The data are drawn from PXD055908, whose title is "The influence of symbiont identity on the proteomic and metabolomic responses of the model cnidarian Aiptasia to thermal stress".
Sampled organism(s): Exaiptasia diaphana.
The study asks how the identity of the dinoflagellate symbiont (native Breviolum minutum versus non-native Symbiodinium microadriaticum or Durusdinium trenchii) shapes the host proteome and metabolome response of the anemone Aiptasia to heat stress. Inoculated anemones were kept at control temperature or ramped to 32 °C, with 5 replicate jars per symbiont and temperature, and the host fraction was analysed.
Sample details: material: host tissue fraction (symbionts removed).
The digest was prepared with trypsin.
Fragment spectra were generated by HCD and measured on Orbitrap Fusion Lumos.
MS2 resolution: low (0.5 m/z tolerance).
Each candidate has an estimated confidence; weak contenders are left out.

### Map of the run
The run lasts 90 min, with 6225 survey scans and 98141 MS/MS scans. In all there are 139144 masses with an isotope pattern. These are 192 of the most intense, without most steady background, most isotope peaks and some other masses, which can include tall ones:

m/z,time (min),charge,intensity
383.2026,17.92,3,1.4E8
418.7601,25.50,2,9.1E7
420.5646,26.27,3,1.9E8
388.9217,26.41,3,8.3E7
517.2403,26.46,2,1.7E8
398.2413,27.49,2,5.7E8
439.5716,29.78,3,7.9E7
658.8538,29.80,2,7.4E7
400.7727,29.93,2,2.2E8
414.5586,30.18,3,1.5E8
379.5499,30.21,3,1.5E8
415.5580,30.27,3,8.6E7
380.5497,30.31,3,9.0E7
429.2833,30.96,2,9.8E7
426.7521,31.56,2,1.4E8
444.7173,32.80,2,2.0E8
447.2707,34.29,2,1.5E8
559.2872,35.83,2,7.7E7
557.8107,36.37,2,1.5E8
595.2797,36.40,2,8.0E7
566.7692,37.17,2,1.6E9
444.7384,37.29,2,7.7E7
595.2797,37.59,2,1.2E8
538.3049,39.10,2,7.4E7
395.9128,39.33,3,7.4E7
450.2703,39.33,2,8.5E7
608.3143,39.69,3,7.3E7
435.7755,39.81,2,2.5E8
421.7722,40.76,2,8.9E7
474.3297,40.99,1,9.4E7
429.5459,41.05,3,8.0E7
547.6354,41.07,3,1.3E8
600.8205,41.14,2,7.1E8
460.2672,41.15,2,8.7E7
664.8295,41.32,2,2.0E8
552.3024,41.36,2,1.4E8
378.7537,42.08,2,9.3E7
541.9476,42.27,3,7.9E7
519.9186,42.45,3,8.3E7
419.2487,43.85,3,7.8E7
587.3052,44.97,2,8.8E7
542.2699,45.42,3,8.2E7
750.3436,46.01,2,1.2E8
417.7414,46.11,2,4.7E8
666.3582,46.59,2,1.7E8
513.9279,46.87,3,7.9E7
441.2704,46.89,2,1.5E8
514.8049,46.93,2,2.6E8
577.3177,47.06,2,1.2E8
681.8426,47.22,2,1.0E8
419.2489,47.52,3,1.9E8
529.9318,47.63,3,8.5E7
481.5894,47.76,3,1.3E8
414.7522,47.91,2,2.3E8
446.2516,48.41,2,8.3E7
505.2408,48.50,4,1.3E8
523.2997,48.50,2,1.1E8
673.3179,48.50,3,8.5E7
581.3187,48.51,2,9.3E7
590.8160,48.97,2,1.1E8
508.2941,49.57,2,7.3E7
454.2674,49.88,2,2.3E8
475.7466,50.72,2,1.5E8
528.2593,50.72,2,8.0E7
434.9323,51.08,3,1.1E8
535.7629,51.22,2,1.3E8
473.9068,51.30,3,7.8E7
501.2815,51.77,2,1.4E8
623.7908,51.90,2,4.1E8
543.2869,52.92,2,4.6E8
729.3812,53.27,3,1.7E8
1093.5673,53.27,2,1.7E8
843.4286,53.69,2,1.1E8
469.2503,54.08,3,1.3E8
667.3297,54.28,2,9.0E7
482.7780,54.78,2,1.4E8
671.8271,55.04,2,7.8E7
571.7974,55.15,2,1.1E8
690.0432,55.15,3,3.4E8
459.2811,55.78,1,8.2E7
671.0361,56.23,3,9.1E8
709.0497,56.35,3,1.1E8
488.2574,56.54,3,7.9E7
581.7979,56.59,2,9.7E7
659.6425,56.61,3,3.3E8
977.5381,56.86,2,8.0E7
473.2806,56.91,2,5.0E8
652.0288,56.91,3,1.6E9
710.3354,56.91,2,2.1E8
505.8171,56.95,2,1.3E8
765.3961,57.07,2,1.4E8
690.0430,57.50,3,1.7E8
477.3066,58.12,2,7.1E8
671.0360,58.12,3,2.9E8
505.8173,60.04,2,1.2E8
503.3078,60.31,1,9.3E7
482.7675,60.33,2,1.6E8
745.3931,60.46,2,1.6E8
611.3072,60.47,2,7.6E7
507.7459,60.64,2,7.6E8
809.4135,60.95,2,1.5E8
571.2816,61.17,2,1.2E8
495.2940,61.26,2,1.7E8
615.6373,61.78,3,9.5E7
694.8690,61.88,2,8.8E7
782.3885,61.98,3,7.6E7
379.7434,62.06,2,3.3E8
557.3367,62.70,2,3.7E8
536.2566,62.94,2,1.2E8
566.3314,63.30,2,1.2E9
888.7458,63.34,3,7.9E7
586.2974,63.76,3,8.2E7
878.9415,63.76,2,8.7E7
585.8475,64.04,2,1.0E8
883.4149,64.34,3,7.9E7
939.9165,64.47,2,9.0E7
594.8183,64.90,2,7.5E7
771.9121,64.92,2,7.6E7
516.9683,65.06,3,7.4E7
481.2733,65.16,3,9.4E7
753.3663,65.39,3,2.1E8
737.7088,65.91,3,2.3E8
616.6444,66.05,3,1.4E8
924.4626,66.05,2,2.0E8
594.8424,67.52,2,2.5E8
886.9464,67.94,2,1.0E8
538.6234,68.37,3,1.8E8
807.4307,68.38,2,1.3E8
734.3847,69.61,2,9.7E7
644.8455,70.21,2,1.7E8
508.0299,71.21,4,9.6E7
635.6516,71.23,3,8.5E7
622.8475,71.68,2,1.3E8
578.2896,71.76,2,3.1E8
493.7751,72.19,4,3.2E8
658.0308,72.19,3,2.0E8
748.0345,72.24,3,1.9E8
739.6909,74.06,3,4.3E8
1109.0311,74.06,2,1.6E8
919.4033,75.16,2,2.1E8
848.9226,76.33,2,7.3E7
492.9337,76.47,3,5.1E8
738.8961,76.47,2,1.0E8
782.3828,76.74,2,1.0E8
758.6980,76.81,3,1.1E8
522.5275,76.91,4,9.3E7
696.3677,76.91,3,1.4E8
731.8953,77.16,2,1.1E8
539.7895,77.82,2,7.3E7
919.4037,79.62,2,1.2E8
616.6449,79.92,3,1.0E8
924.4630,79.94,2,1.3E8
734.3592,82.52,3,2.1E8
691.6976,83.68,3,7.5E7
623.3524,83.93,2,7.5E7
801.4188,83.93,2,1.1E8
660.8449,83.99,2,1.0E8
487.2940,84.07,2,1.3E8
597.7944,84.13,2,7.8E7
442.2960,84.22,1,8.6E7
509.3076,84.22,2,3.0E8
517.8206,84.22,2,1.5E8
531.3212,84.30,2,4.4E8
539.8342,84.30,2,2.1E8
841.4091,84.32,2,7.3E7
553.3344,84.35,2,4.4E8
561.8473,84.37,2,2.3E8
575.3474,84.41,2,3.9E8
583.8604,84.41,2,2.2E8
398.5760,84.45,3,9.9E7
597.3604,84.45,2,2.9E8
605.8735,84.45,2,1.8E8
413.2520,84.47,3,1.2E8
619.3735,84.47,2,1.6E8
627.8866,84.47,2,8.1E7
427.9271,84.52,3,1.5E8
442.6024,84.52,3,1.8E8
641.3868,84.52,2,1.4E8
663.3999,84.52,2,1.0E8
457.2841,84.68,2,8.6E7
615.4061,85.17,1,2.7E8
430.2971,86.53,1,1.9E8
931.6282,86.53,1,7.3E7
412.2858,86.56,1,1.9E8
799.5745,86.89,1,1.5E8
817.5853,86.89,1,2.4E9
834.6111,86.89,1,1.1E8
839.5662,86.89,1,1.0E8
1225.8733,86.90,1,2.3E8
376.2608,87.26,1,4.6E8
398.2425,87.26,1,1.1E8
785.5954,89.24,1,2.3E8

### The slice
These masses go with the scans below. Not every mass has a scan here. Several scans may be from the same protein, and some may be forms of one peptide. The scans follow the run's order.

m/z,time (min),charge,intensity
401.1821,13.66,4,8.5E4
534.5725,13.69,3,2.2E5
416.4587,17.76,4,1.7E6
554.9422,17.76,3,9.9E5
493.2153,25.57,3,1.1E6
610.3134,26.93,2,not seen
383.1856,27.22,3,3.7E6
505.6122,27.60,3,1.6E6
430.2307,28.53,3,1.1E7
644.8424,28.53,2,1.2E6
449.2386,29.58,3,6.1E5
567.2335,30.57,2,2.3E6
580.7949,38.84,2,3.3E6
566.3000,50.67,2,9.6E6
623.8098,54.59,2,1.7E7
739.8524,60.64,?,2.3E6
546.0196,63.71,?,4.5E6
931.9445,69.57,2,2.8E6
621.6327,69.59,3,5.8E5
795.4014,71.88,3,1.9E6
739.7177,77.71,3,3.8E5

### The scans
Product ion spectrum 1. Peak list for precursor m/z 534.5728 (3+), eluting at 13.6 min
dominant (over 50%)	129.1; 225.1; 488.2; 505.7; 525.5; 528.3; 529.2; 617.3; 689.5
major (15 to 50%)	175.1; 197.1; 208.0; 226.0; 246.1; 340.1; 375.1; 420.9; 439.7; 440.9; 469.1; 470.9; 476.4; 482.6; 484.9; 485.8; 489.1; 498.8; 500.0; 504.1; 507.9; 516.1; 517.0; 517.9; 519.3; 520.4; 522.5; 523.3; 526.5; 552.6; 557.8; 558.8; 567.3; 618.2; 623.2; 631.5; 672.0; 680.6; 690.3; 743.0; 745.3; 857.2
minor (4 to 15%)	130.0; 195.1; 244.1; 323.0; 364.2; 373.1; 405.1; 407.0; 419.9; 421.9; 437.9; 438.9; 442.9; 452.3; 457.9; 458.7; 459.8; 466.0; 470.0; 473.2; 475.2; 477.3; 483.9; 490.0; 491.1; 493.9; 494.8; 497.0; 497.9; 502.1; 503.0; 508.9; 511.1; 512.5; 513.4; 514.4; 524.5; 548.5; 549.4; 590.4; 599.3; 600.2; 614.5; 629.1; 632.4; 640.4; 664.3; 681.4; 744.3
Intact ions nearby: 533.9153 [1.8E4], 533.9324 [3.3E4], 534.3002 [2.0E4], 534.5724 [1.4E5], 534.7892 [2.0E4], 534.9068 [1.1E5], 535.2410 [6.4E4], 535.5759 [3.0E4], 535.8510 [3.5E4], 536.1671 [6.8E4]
Ranked matches:
#1 SHDEC[+57.0215]NNKEIEAR (confidence 0.99)
Marked peaks: y1 at 175.1, a2 at 197.1, b2 at 225.1, y2 at 246.1, b3 at 340.1, y3 at 375.1, b4 at 469.1, y4 at 488.2, y4 isotope at 489.1, y12³⁺ at 505.7, b9²⁺ at 557.8, y9²⁺ at 567.3, y5-H2O at 599.3, y5 at 617.3, y5 isotope at 618.2, b5 at 629.1, y11²⁺ at 689.5, y6 at 745.3, b7 at 857.2

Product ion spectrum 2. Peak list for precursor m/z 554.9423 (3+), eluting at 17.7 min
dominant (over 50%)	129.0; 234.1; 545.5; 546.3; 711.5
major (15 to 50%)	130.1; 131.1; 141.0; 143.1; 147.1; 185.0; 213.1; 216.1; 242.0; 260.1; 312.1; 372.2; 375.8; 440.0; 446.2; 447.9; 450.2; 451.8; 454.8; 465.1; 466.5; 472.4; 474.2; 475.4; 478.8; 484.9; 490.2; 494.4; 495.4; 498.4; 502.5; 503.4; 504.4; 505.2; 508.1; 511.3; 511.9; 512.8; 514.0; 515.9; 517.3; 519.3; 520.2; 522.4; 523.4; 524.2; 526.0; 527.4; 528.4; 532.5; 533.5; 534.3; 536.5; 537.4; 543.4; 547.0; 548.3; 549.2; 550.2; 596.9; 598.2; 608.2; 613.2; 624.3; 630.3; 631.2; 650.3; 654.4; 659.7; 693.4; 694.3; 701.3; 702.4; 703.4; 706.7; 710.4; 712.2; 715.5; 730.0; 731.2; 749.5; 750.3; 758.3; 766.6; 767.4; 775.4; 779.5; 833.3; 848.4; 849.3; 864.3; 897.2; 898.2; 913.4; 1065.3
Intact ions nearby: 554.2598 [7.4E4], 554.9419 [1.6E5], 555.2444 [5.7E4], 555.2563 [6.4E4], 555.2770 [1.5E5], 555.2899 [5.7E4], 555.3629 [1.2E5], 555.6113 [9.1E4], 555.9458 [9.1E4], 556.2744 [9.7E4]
Ranked matches:
#1 LQNNKDSLHYSESK (confidence 0.99)
Marked peaks: y1-H2O at 129.0, y1 at 147.1, y2-H2O at 216.1, y2 at 234.1, b2 at 242.0, y6²⁺ at 375.8, y4 at 450.2, b9²⁺ at 526.0, precursor-H2O³⁺ at 549.2, b5 or b10-H2O²⁺ at 598.2, y5 at 613.2, y11²⁺ at 654.4, y12²⁺ at 711.5, b12²⁺ at 715.5, y6 at 750.3, y13²⁺ at 775.4, b8 at 913.4

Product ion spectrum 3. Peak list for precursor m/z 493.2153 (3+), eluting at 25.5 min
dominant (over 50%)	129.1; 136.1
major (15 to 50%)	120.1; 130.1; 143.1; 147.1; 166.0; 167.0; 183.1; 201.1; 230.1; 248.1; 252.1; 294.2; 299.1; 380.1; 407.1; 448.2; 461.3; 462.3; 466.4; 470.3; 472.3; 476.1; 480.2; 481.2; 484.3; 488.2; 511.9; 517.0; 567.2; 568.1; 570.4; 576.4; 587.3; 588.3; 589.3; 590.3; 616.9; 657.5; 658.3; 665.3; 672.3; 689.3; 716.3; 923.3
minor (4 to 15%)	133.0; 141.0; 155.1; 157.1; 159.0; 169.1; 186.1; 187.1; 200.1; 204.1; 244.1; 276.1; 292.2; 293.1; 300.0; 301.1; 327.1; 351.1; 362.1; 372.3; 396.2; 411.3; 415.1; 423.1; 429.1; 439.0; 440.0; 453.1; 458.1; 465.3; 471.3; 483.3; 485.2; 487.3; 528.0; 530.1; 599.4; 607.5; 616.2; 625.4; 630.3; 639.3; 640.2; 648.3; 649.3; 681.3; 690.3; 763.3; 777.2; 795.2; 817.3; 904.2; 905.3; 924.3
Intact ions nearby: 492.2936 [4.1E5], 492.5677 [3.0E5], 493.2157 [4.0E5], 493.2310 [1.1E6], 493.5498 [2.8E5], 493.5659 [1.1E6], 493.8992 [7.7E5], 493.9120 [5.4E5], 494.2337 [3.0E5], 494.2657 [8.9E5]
Ranked matches:
#1 YYEVC[+57.0215]DERDTK (confidence 0.99)
Marked peaks: y1-H2O at 129.1, imm Y at 136.1, y1 at 147.1, y2 at 248.1, a2 at 299.1, b2 at 327.1, y7²⁺ at 462.3, b7²⁺ at 480.2, y8²⁺ at 511.9, y9²⁺ at 576.4, y5 at 648.3, y6 at 763.3, y7 at 923.3, y7 isotope at 924.3

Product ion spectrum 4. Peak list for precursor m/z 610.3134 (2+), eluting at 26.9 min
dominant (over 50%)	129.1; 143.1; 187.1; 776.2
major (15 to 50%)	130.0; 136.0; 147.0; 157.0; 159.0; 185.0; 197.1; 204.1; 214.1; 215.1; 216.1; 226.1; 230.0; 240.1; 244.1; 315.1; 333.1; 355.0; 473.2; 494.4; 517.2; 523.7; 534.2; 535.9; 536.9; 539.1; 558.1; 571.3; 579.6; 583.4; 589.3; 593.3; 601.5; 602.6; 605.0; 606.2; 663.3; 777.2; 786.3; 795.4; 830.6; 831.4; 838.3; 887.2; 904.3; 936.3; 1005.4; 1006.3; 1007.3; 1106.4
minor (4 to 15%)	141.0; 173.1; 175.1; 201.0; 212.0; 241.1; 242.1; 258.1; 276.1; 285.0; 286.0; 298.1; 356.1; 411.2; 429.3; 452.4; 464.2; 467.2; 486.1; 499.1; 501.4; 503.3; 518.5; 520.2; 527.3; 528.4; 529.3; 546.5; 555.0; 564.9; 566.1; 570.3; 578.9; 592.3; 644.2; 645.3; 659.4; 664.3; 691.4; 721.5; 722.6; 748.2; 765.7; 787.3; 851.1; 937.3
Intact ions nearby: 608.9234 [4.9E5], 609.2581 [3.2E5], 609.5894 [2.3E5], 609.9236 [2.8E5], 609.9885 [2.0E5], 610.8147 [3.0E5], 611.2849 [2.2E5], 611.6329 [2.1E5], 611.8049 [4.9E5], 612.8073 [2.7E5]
Ranked matches:
#1 LTTQLENSE[+57.0215]K (confidence 0.60)
#2 LTTQLE[+57.0215]NSEK (confidence 0.05)
Marked peaks, assuming the first: y1-H2O at 129.1, y1 at 147.0, a2 at 187.1, b2-H2O at 197.1, b2 at 215.1, b3-H2O at 298.1, y2-H2O at 315.1, y2 at 333.1, y8²⁺ at 503.3, y4 at 534.2, precursor-H2O²⁺ at 601.5, y5 at 663.3, y5 isotope at 664.3, y6 at 776.2, y6 isotope at 777.2, y8 at 1005.4, y9 at 1106.4

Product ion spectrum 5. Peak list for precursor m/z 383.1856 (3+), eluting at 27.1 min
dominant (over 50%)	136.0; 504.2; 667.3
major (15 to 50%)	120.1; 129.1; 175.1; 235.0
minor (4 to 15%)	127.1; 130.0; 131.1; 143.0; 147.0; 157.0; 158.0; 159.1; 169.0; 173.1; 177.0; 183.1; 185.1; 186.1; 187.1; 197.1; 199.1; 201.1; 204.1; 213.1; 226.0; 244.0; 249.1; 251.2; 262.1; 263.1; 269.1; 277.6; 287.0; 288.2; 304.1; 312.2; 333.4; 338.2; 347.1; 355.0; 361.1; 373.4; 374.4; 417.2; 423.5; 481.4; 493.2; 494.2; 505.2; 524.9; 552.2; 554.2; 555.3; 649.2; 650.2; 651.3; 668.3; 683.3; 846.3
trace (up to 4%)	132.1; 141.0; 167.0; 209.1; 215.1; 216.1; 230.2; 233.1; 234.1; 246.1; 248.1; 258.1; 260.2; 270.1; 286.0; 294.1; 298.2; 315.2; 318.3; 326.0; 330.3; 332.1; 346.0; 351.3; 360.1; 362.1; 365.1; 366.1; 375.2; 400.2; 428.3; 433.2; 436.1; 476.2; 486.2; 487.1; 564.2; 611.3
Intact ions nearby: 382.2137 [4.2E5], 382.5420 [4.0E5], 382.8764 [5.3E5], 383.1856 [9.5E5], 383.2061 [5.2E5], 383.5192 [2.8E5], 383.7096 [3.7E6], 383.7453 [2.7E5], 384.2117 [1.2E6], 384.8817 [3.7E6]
Ranked matches:
#1 VSDYEHELR (confidence 0.99)
Marked peaks: imm Y at 136.0, a2 at 159.1, y1 at 175.1, b2 at 187.1, y4²⁺ at 277.6, y2 at 288.2, y3 at 417.2, y4 at 554.2, y4 isotope at 555.3, y5 at 683.3, y6 at 846.3

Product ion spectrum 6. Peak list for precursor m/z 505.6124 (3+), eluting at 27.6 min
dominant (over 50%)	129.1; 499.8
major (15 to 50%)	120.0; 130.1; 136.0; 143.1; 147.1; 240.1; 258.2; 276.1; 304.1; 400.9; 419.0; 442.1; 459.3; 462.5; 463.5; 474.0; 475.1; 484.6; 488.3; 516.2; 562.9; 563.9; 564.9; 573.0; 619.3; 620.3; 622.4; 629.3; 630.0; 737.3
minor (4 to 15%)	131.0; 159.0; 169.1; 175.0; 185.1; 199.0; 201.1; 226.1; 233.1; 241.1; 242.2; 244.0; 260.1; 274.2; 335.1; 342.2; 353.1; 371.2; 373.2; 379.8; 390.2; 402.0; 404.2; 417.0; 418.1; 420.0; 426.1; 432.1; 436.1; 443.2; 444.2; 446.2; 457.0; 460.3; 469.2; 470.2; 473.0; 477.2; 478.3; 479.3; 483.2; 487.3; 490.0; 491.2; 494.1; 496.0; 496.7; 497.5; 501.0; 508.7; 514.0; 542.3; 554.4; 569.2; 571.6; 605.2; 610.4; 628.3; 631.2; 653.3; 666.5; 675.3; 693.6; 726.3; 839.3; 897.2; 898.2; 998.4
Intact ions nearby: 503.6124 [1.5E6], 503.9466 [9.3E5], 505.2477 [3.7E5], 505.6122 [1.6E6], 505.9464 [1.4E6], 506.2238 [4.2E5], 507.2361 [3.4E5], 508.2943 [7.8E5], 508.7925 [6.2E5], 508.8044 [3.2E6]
Ranked matches:
#1 EKLQEENRDLLK (confidence 0.98)
Marked peaks: y1-H2O at 129.1, y1 at 147.1, b2-H2O at 240.1, b2 at 258.2, y2 at 260.1, b3 at 371.2, y3 at 373.2, y7²⁺ at 444.2, y4 at 488.3, precursor-H2O³⁺ at 499.8, y9²⁺ at 573.0, b5 or b10²⁺ at 628.3, y10²⁺ at 629.3, y11²⁺ at 693.6

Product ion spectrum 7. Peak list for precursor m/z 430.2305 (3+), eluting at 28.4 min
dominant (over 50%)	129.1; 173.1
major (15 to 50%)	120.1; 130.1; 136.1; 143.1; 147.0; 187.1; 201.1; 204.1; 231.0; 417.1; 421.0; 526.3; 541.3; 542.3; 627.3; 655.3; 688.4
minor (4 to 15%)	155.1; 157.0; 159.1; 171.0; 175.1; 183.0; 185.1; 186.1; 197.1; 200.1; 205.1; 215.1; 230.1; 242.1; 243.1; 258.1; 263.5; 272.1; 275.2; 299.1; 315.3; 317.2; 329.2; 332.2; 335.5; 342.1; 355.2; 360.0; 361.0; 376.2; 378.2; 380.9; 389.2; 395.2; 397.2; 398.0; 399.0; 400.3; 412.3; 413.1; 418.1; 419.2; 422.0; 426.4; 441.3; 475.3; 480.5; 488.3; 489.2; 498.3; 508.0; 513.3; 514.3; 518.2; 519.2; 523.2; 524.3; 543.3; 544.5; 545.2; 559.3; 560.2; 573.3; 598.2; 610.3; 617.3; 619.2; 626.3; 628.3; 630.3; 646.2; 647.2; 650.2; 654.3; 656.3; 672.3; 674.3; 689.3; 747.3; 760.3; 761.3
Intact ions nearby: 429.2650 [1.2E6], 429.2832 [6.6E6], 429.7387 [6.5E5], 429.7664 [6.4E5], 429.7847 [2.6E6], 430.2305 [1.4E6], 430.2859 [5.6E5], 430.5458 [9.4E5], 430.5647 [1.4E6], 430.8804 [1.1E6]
Ranked matches:
#1 SIGAAELEGEKGK (confidence 0.99)
Marked peaks: y1-H2O at 129.1, y1 at 147.0, a2 at 173.1, b2-H2O at 183.0, b2 at 201.1, y2 at 204.1, a3 at 230.1, b3 at 258.1, b4 at 329.2, y3 at 332.2, b5 at 400.3, y5 at 518.2, y6 at 647.2, y7 at 760.3, y7 isotope at 761.3

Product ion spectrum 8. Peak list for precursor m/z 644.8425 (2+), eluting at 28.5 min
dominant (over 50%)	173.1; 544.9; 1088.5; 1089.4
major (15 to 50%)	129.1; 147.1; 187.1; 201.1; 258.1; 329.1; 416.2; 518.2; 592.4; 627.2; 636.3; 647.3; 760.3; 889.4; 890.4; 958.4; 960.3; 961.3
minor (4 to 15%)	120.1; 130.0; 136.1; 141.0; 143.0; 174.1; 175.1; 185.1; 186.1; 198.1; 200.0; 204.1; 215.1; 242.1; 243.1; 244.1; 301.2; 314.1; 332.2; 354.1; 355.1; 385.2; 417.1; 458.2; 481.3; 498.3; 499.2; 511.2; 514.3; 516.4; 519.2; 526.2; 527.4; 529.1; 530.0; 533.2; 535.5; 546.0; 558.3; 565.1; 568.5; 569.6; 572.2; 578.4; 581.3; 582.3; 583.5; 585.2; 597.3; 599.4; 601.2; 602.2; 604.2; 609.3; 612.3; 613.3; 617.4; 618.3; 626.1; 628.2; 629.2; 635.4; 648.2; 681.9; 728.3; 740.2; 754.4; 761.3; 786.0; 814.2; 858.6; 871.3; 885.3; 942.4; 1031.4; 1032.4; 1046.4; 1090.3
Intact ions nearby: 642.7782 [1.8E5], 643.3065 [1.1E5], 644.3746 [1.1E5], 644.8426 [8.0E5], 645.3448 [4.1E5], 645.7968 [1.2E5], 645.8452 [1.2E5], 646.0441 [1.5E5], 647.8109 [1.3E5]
The same neutral mass as scan 7, at another charge and at about the same time. Shared peaks include scan 7's b3, b4, y1, y2, y3, y5, y6 and y7.
Ranked matches:
#1 SIGAAELEGEKGK (confidence 0.99)
Marked peaks: y1-H2O at 129.1, y1 at 147.1, a2 at 173.1, y2-NH3 at 187.1, b2 at 201.1, y2 at 204.1, b3 at 258.1, a4 at 301.2, y3-H2O at 314.1, b4 at 329.1, y3 at 332.2, b6-H2O at 511.2, y10²⁺ at 516.4, y5 at 518.2, y5 isotope at 519.2, b6 at 529.1, y11²⁺ at 544.9, y12²⁺ at 601.2, y6 at 647.3, y6 isotope at 648.2, y7 at 760.3, y7 isotope at 761.3, y8 at 889.4, y8 isotope at 890.4, y9-H2O at 942.4, y9 at 960.3, y9 isotope at 961.3, y10 at 1031.4, y11 at 1088.5, y11 isotope at 1089.4

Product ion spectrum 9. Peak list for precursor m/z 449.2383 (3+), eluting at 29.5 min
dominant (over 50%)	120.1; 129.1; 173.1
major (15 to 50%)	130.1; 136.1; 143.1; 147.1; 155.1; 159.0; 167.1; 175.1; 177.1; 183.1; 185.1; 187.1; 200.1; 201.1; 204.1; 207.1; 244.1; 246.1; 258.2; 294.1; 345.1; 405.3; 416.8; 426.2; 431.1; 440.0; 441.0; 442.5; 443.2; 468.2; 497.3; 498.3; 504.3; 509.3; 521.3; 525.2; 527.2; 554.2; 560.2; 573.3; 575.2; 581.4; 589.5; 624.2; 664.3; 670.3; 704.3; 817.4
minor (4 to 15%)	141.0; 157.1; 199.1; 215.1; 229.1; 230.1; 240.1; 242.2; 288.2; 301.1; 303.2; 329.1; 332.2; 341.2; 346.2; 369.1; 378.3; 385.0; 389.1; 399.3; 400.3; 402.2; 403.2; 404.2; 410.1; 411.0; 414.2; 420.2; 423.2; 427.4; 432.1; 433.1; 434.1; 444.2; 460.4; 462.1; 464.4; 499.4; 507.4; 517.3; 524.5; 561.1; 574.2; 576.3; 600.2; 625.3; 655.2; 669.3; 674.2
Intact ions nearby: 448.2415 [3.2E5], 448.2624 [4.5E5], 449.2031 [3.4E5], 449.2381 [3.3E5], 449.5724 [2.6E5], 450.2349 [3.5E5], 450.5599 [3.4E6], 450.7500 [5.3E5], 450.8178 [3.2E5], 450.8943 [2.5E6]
Against scan 8, this peptide measures about 57.02 Da heavier. The peaks in common include scan 8's b2, b3, b4, y1, y2 and y3. Shifted by that mass, divided by the ion's charge: that scan's y5 to 575.2, y6 to 704.3, y7 to 817.4, y11²⁺ to 573.3.
Ranked matches:
#1 SIGAAELEGE[+57.0215]KGK (confidence 0.65)
#2 SIGAAELEGEK[+57.0215]GK (confidence 0.05)
Marked peaks, assuming the first: y1-H2O at 129.1, y1 at 147.1, a2 at 173.1, b2 at 201.1, y2 at 204.1, b3 at 258.2, b4 at 329.1, y3 at 332.2, y9²⁺ at 509.3, y11²⁺ at 573.3, y5 at 575.2, y5 isotope at 576.3, b12²⁺ at 600.2, y6 at 704.3, y7 at 817.4

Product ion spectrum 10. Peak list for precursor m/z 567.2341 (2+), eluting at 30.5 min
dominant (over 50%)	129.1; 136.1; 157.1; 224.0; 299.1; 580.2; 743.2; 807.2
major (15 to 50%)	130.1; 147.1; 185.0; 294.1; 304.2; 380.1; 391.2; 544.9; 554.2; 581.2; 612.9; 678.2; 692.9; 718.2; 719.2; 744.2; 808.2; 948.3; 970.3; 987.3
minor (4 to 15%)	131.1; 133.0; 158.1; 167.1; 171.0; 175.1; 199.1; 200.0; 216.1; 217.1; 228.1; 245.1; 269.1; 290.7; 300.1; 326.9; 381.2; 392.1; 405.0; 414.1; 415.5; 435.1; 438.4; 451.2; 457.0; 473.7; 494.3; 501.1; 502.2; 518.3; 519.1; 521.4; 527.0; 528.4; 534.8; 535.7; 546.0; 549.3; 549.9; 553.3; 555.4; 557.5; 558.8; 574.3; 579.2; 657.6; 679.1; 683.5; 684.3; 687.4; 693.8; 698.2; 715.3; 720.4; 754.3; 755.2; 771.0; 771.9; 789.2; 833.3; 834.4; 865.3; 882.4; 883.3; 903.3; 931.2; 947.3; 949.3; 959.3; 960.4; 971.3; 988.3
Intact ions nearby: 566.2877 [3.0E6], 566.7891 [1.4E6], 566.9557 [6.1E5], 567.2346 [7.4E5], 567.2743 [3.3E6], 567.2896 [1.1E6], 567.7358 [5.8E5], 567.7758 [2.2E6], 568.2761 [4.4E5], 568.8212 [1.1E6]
Against scan 3, this peptide measures about 344.17 Da lighter. Shared peaks include that scan's b2. Moved by the same mass: scan 3's y5 to 304.2 (y2 here), y7 to 579.2 (y4 here).
Ranked matches:
#1 YYEVC[+57.0215]DER (confidence 0.95)
Marked peaks: y1-H2O at 157.1, y1 at 175.1, a2 at 299.1, y2 at 304.2, b2 at 326.9, y4 at 579.2, y5 at 678.2, y5 isotope at 679.1, b5 at 715.3, y6-H2O at 789.2, y6 at 807.2, y6 isotope at 808.2, b7 at 959.3, b7 isotope at 960.4, y7 at 970.3, y7 isotope at 971.3

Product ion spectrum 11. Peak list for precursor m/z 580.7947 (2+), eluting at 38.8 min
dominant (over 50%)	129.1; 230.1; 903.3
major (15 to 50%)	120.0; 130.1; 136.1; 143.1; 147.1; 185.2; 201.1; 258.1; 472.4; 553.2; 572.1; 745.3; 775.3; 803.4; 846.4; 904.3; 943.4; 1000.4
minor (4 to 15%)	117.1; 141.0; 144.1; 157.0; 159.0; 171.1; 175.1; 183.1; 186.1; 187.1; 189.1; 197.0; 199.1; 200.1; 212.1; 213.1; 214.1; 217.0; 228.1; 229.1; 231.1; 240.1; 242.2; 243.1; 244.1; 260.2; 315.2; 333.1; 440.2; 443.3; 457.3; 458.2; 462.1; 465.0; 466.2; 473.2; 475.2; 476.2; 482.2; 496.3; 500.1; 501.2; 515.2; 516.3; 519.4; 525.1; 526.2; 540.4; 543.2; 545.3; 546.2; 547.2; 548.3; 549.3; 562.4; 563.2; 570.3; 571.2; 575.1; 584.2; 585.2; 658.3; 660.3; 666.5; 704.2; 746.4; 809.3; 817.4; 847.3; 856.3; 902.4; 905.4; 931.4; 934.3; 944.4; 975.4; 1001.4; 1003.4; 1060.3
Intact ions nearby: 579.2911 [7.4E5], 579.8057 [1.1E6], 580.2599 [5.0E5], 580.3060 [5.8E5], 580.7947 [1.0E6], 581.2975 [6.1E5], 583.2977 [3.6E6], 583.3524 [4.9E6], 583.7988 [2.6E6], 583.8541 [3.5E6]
Ranked matches: unknown

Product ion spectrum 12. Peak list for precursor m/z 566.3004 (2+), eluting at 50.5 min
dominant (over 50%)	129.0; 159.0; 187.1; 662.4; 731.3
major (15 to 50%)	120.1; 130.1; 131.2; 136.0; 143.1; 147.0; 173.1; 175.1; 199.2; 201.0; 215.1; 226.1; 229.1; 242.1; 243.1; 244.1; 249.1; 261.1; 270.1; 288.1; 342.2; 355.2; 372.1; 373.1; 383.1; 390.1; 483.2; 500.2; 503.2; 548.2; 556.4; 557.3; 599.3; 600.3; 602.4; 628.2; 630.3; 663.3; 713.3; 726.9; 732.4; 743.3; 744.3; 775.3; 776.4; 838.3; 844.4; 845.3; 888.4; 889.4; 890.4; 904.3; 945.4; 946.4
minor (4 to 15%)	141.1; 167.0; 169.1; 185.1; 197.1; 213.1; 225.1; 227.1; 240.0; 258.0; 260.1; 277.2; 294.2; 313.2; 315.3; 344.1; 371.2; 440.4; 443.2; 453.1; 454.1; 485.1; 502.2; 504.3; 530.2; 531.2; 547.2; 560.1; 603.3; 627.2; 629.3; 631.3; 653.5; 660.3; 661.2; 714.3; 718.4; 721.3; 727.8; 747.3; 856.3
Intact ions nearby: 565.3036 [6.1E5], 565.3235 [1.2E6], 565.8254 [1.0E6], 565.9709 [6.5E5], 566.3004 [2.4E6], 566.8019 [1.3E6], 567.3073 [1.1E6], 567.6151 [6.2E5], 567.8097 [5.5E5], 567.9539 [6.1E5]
Ranked matches:
#1 DATIEVLENK (confidence 0.99)
Marked peaks: y1-H2O at 129.0, y1 at 147.0, a2 at 159.0, b2-H2O at 169.1, b2 at 187.1, y2-H2O at 243.1, a3 at 260.1, y2 at 261.1, b3-H2O at 270.1, b3 at 288.1, y3-H2O at 372.1, b4-H2O at 383.1, y3 at 390.1, y4 at 503.2, y4 isotope at 504.3, b5 at 530.2, precursor-H2O²⁺ at 557.3, y5 at 602.4, y5 isotope at 603.3, y6-H2O at 713.3, y6 at 731.3, y6 isotope at 732.4, y7 at 844.4, y7 isotope at 845.3, y8 at 945.4, y8 isotope at 946.4

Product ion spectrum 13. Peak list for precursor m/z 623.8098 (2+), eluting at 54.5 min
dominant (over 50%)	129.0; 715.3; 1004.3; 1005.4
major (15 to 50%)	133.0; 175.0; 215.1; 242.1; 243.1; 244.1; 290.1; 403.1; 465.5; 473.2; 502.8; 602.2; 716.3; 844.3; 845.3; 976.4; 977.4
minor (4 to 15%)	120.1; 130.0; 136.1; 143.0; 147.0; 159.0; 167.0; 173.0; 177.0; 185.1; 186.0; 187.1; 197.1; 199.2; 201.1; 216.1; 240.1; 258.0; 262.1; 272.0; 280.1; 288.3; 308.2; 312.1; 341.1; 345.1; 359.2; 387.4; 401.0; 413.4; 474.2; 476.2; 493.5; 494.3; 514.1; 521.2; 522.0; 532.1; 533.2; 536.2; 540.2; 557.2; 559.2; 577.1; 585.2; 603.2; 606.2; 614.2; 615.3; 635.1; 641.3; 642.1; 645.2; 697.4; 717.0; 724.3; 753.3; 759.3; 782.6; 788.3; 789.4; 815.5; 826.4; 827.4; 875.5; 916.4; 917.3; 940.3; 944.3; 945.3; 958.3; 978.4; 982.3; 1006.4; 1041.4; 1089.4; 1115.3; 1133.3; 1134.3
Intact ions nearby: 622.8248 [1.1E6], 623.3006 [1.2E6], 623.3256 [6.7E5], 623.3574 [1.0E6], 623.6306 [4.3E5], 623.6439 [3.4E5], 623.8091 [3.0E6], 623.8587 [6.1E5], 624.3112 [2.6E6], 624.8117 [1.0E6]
Ranked matches:
#1 LEC[+57.0215]ELENALR (confidence 0.99)
Marked peaks: y1 at 175.0, a2 at 215.1, b2 at 243.1, y2 at 288.3, y3-H2O at 341.1, y3 at 359.2, b3 at 403.1, y4 at 473.2, y4 isotope at 474.2, y8²⁺ at 502.8, b4-H2O at 514.1, b4 at 532.1, y5-NH3 at 585.2, y5 at 602.2, y5 isotope at 603.2, b5 at 645.2, y6-H2O at 697.4, y6 at 715.3, y6 isotope at 716.3, y7-H2O at 826.4, y7 at 844.3, y7 isotope at 845.3, y8 at 1004.3, y8 isotope at 1005.4, y9 at 1133.3, y9 isotope at 1134.3

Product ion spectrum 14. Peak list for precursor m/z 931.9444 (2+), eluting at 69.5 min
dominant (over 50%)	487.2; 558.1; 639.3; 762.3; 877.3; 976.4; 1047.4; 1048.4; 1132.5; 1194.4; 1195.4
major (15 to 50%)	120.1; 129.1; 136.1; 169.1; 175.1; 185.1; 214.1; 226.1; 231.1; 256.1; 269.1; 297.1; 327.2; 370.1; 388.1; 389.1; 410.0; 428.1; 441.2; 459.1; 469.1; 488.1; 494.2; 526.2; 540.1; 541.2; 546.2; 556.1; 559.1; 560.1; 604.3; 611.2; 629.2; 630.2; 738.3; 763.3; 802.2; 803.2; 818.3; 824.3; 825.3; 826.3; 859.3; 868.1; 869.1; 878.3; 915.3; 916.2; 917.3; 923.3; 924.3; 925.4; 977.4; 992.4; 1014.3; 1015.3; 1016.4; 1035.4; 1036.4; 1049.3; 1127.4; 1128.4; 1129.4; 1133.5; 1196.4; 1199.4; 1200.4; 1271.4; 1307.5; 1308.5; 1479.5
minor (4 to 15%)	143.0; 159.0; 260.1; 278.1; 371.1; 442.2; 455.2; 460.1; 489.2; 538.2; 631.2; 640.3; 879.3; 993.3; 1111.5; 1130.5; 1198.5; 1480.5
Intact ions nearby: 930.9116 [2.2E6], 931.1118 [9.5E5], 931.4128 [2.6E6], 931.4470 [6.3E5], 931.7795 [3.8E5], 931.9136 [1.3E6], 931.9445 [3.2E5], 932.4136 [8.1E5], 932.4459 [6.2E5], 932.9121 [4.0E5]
Ranked matches:
#1 AGPASGDLFAVDSEELER (confidence 0.99)
Marked peaks: imm F at 120.1, b2 at 129.1, y1 at 175.1, b3 at 226.1, a4 at 269.1, b4 at 297.1, b6 at 441.2, b7-H2O at 538.2, y4 at 546.2, b7 at 556.1, y6 at 762.3, y6 isotope at 763.3, y16²⁺ at 868.1, y7 at 877.3, y7 isotope at 878.3, y8 at 976.4, y8 isotope at 977.4, y9 at 1047.4, y9 isotope at 1048.4, y10 at 1194.4, y10 isotope at 1195.4, y11 at 1307.5, y11 isotope at 1308.5, y13 at 1479.5, y13 isotope at 1480.5

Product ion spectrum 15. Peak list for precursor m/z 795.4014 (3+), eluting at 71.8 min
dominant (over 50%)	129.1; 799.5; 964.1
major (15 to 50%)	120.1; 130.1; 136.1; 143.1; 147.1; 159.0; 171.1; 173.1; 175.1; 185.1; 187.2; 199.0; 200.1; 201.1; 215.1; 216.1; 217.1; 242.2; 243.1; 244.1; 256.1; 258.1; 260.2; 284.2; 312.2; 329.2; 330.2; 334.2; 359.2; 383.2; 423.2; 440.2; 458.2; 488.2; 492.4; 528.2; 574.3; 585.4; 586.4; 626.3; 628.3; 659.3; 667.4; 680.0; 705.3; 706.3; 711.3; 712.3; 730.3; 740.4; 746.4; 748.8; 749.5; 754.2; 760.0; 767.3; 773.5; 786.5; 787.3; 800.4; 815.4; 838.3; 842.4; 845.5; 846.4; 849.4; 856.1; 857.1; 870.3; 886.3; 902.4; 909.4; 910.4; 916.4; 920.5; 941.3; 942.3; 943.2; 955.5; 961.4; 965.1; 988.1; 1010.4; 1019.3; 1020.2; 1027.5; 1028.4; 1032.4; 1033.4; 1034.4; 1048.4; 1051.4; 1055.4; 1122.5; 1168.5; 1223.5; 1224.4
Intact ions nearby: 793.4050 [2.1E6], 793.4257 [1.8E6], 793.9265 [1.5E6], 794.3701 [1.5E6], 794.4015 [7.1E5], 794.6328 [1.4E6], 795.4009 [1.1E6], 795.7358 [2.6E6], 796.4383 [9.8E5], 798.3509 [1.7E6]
Ranked matches:
#1 ESLQSELTSSVTASDKFQADLK (confidence 0.99)
Marked peaks: imm F at 120.1, y1-H2O at 129.1, y1 at 147.1, b2-H2O at 199.0, b2 at 217.1, y2 at 260.2, b3-H2O at 312.2, b4-H2O at 440.2, b4 at 458.2, y5 at 574.3, b13²⁺ at 667.4, y13²⁺ at 705.3, y14²⁺ at 748.8, b7 at 787.3, y15²⁺ at 799.5, y7 at 849.4, y16²⁺ at 856.1, b8-H2O at 870.3, y17²⁺ at 920.5, y18²⁺ at 964.1, y9-NH3 or a10 at 1034.4, y9 at 1051.4, y10 at 1122.5, y11 at 1223.5, y11 isotope at 1224.4

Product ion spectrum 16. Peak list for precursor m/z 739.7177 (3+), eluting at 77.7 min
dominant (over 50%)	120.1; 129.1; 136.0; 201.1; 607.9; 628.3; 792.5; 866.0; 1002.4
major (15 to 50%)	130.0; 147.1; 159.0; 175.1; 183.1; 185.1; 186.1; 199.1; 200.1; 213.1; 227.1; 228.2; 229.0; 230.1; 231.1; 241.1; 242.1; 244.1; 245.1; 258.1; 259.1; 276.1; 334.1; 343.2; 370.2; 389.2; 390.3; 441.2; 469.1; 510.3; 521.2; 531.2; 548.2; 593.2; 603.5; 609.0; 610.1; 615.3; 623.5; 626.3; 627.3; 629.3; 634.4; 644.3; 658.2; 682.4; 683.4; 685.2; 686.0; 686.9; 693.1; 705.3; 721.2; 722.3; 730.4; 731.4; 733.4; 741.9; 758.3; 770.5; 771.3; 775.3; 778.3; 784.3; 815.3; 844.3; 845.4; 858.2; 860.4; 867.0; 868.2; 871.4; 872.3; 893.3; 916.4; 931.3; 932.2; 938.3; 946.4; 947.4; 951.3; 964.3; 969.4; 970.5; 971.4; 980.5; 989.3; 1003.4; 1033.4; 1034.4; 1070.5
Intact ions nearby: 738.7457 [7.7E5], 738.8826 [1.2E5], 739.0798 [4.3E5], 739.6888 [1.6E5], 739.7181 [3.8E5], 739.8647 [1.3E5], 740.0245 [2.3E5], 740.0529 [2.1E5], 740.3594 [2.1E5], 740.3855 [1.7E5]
Ranked matches:
#1 EEEVFTLNGKYEYLILEK (confidence 0.99)
Marked peaks: imm F at 120.1, y1-H2O at 129.1, imm Y at 136.0, y1 at 147.1, a2 at 231.1, y2 at 276.1, y3 at 389.2, b4-H2O at 469.1, b9²⁺ at 510.3, y5 at 615.3, y10²⁺ at 628.3, b5 at 634.4, y11²⁺ at 685.2, y12²⁺ at 741.9, y6 at 778.3, y13²⁺ at 792.5, y14²⁺ at 866.0, y8 at 1070.5

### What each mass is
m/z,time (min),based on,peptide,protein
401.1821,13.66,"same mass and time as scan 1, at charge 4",SHDEC[+57.0215]NNKEIEAR,Uncharacterized protein (A0A913XQA7)
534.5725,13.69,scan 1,SHDEC[+57.0215]NNKEIEAR,Uncharacterized protein (A0A913XQA7)
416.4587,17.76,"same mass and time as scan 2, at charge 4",LQNNKDSLHYSESK,Uncharacterized protein (A0A913XQA7)
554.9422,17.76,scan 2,LQNNKDSLHYSESK,Uncharacterized protein (A0A913XQA7)
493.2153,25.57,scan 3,YYEVC[+57.0215]DERDTK,Uncharacterized protein (A0A913XQA7)
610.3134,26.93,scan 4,LTTQLENSE[+57.0215]K (uncertain),"Uncharacterized protein (A0A913XQA7), if the peptide is right"
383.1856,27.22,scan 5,VSDYEHELR,Uncharacterized protein (A0A913XQA7)
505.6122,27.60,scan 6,EKLQEENRDLLK,Uncharacterized protein (A0A913XQA7)
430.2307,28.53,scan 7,SIGAAELEGEKGK,Uncharacterized protein (A0A913XQA7)
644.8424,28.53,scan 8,SIGAAELEGEKGK,Uncharacterized protein (A0A913XQA7)
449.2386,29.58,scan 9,SIGAAELEGE[+57.0215]KGK (uncertain),"Uncharacterized protein (A0A913XQA7), if the peptide is right"
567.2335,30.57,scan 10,YYEVC[+57.0215]DER,Uncharacterized protein (A0A913XQA7)
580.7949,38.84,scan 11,unknown,-
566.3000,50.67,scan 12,DATIEVLENK,Uncharacterized protein (A0A913XQA7)
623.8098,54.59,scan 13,LEC[+57.0215]ELENALR,Uncharacterized protein (A0A913XQA7)
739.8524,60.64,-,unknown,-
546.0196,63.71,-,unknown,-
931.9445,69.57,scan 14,AGPASGDLFAVDSEELER,Uncharacterized protein (A0A913XQA7)
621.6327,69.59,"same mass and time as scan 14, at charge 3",AGPASGDLFAVDSEELER,Uncharacterized protein (A0A913XQA7)
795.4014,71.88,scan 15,ESLQSELTSSVTASDKFQADLK,Uncharacterized protein (A0A913XQA7)
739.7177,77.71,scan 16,EEEVFTLNGKYEYLILEK,Uncharacterized protein (A0A913XQA7)

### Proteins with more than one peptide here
- Scans 1, 2, 3, 5, 6, 7, 8, 10, 12, 13, 14, 15 and 16: 12 peptides of Uncharacterized protein (A0A913XQA7). These scans cover residues 40-50, 96-108, 132-141, 164-185, 198-206, 215-228, 279-296, 332-341, 344-356 and 410-439 of its 2799 residues. Scans 4 and 9 may belong here too.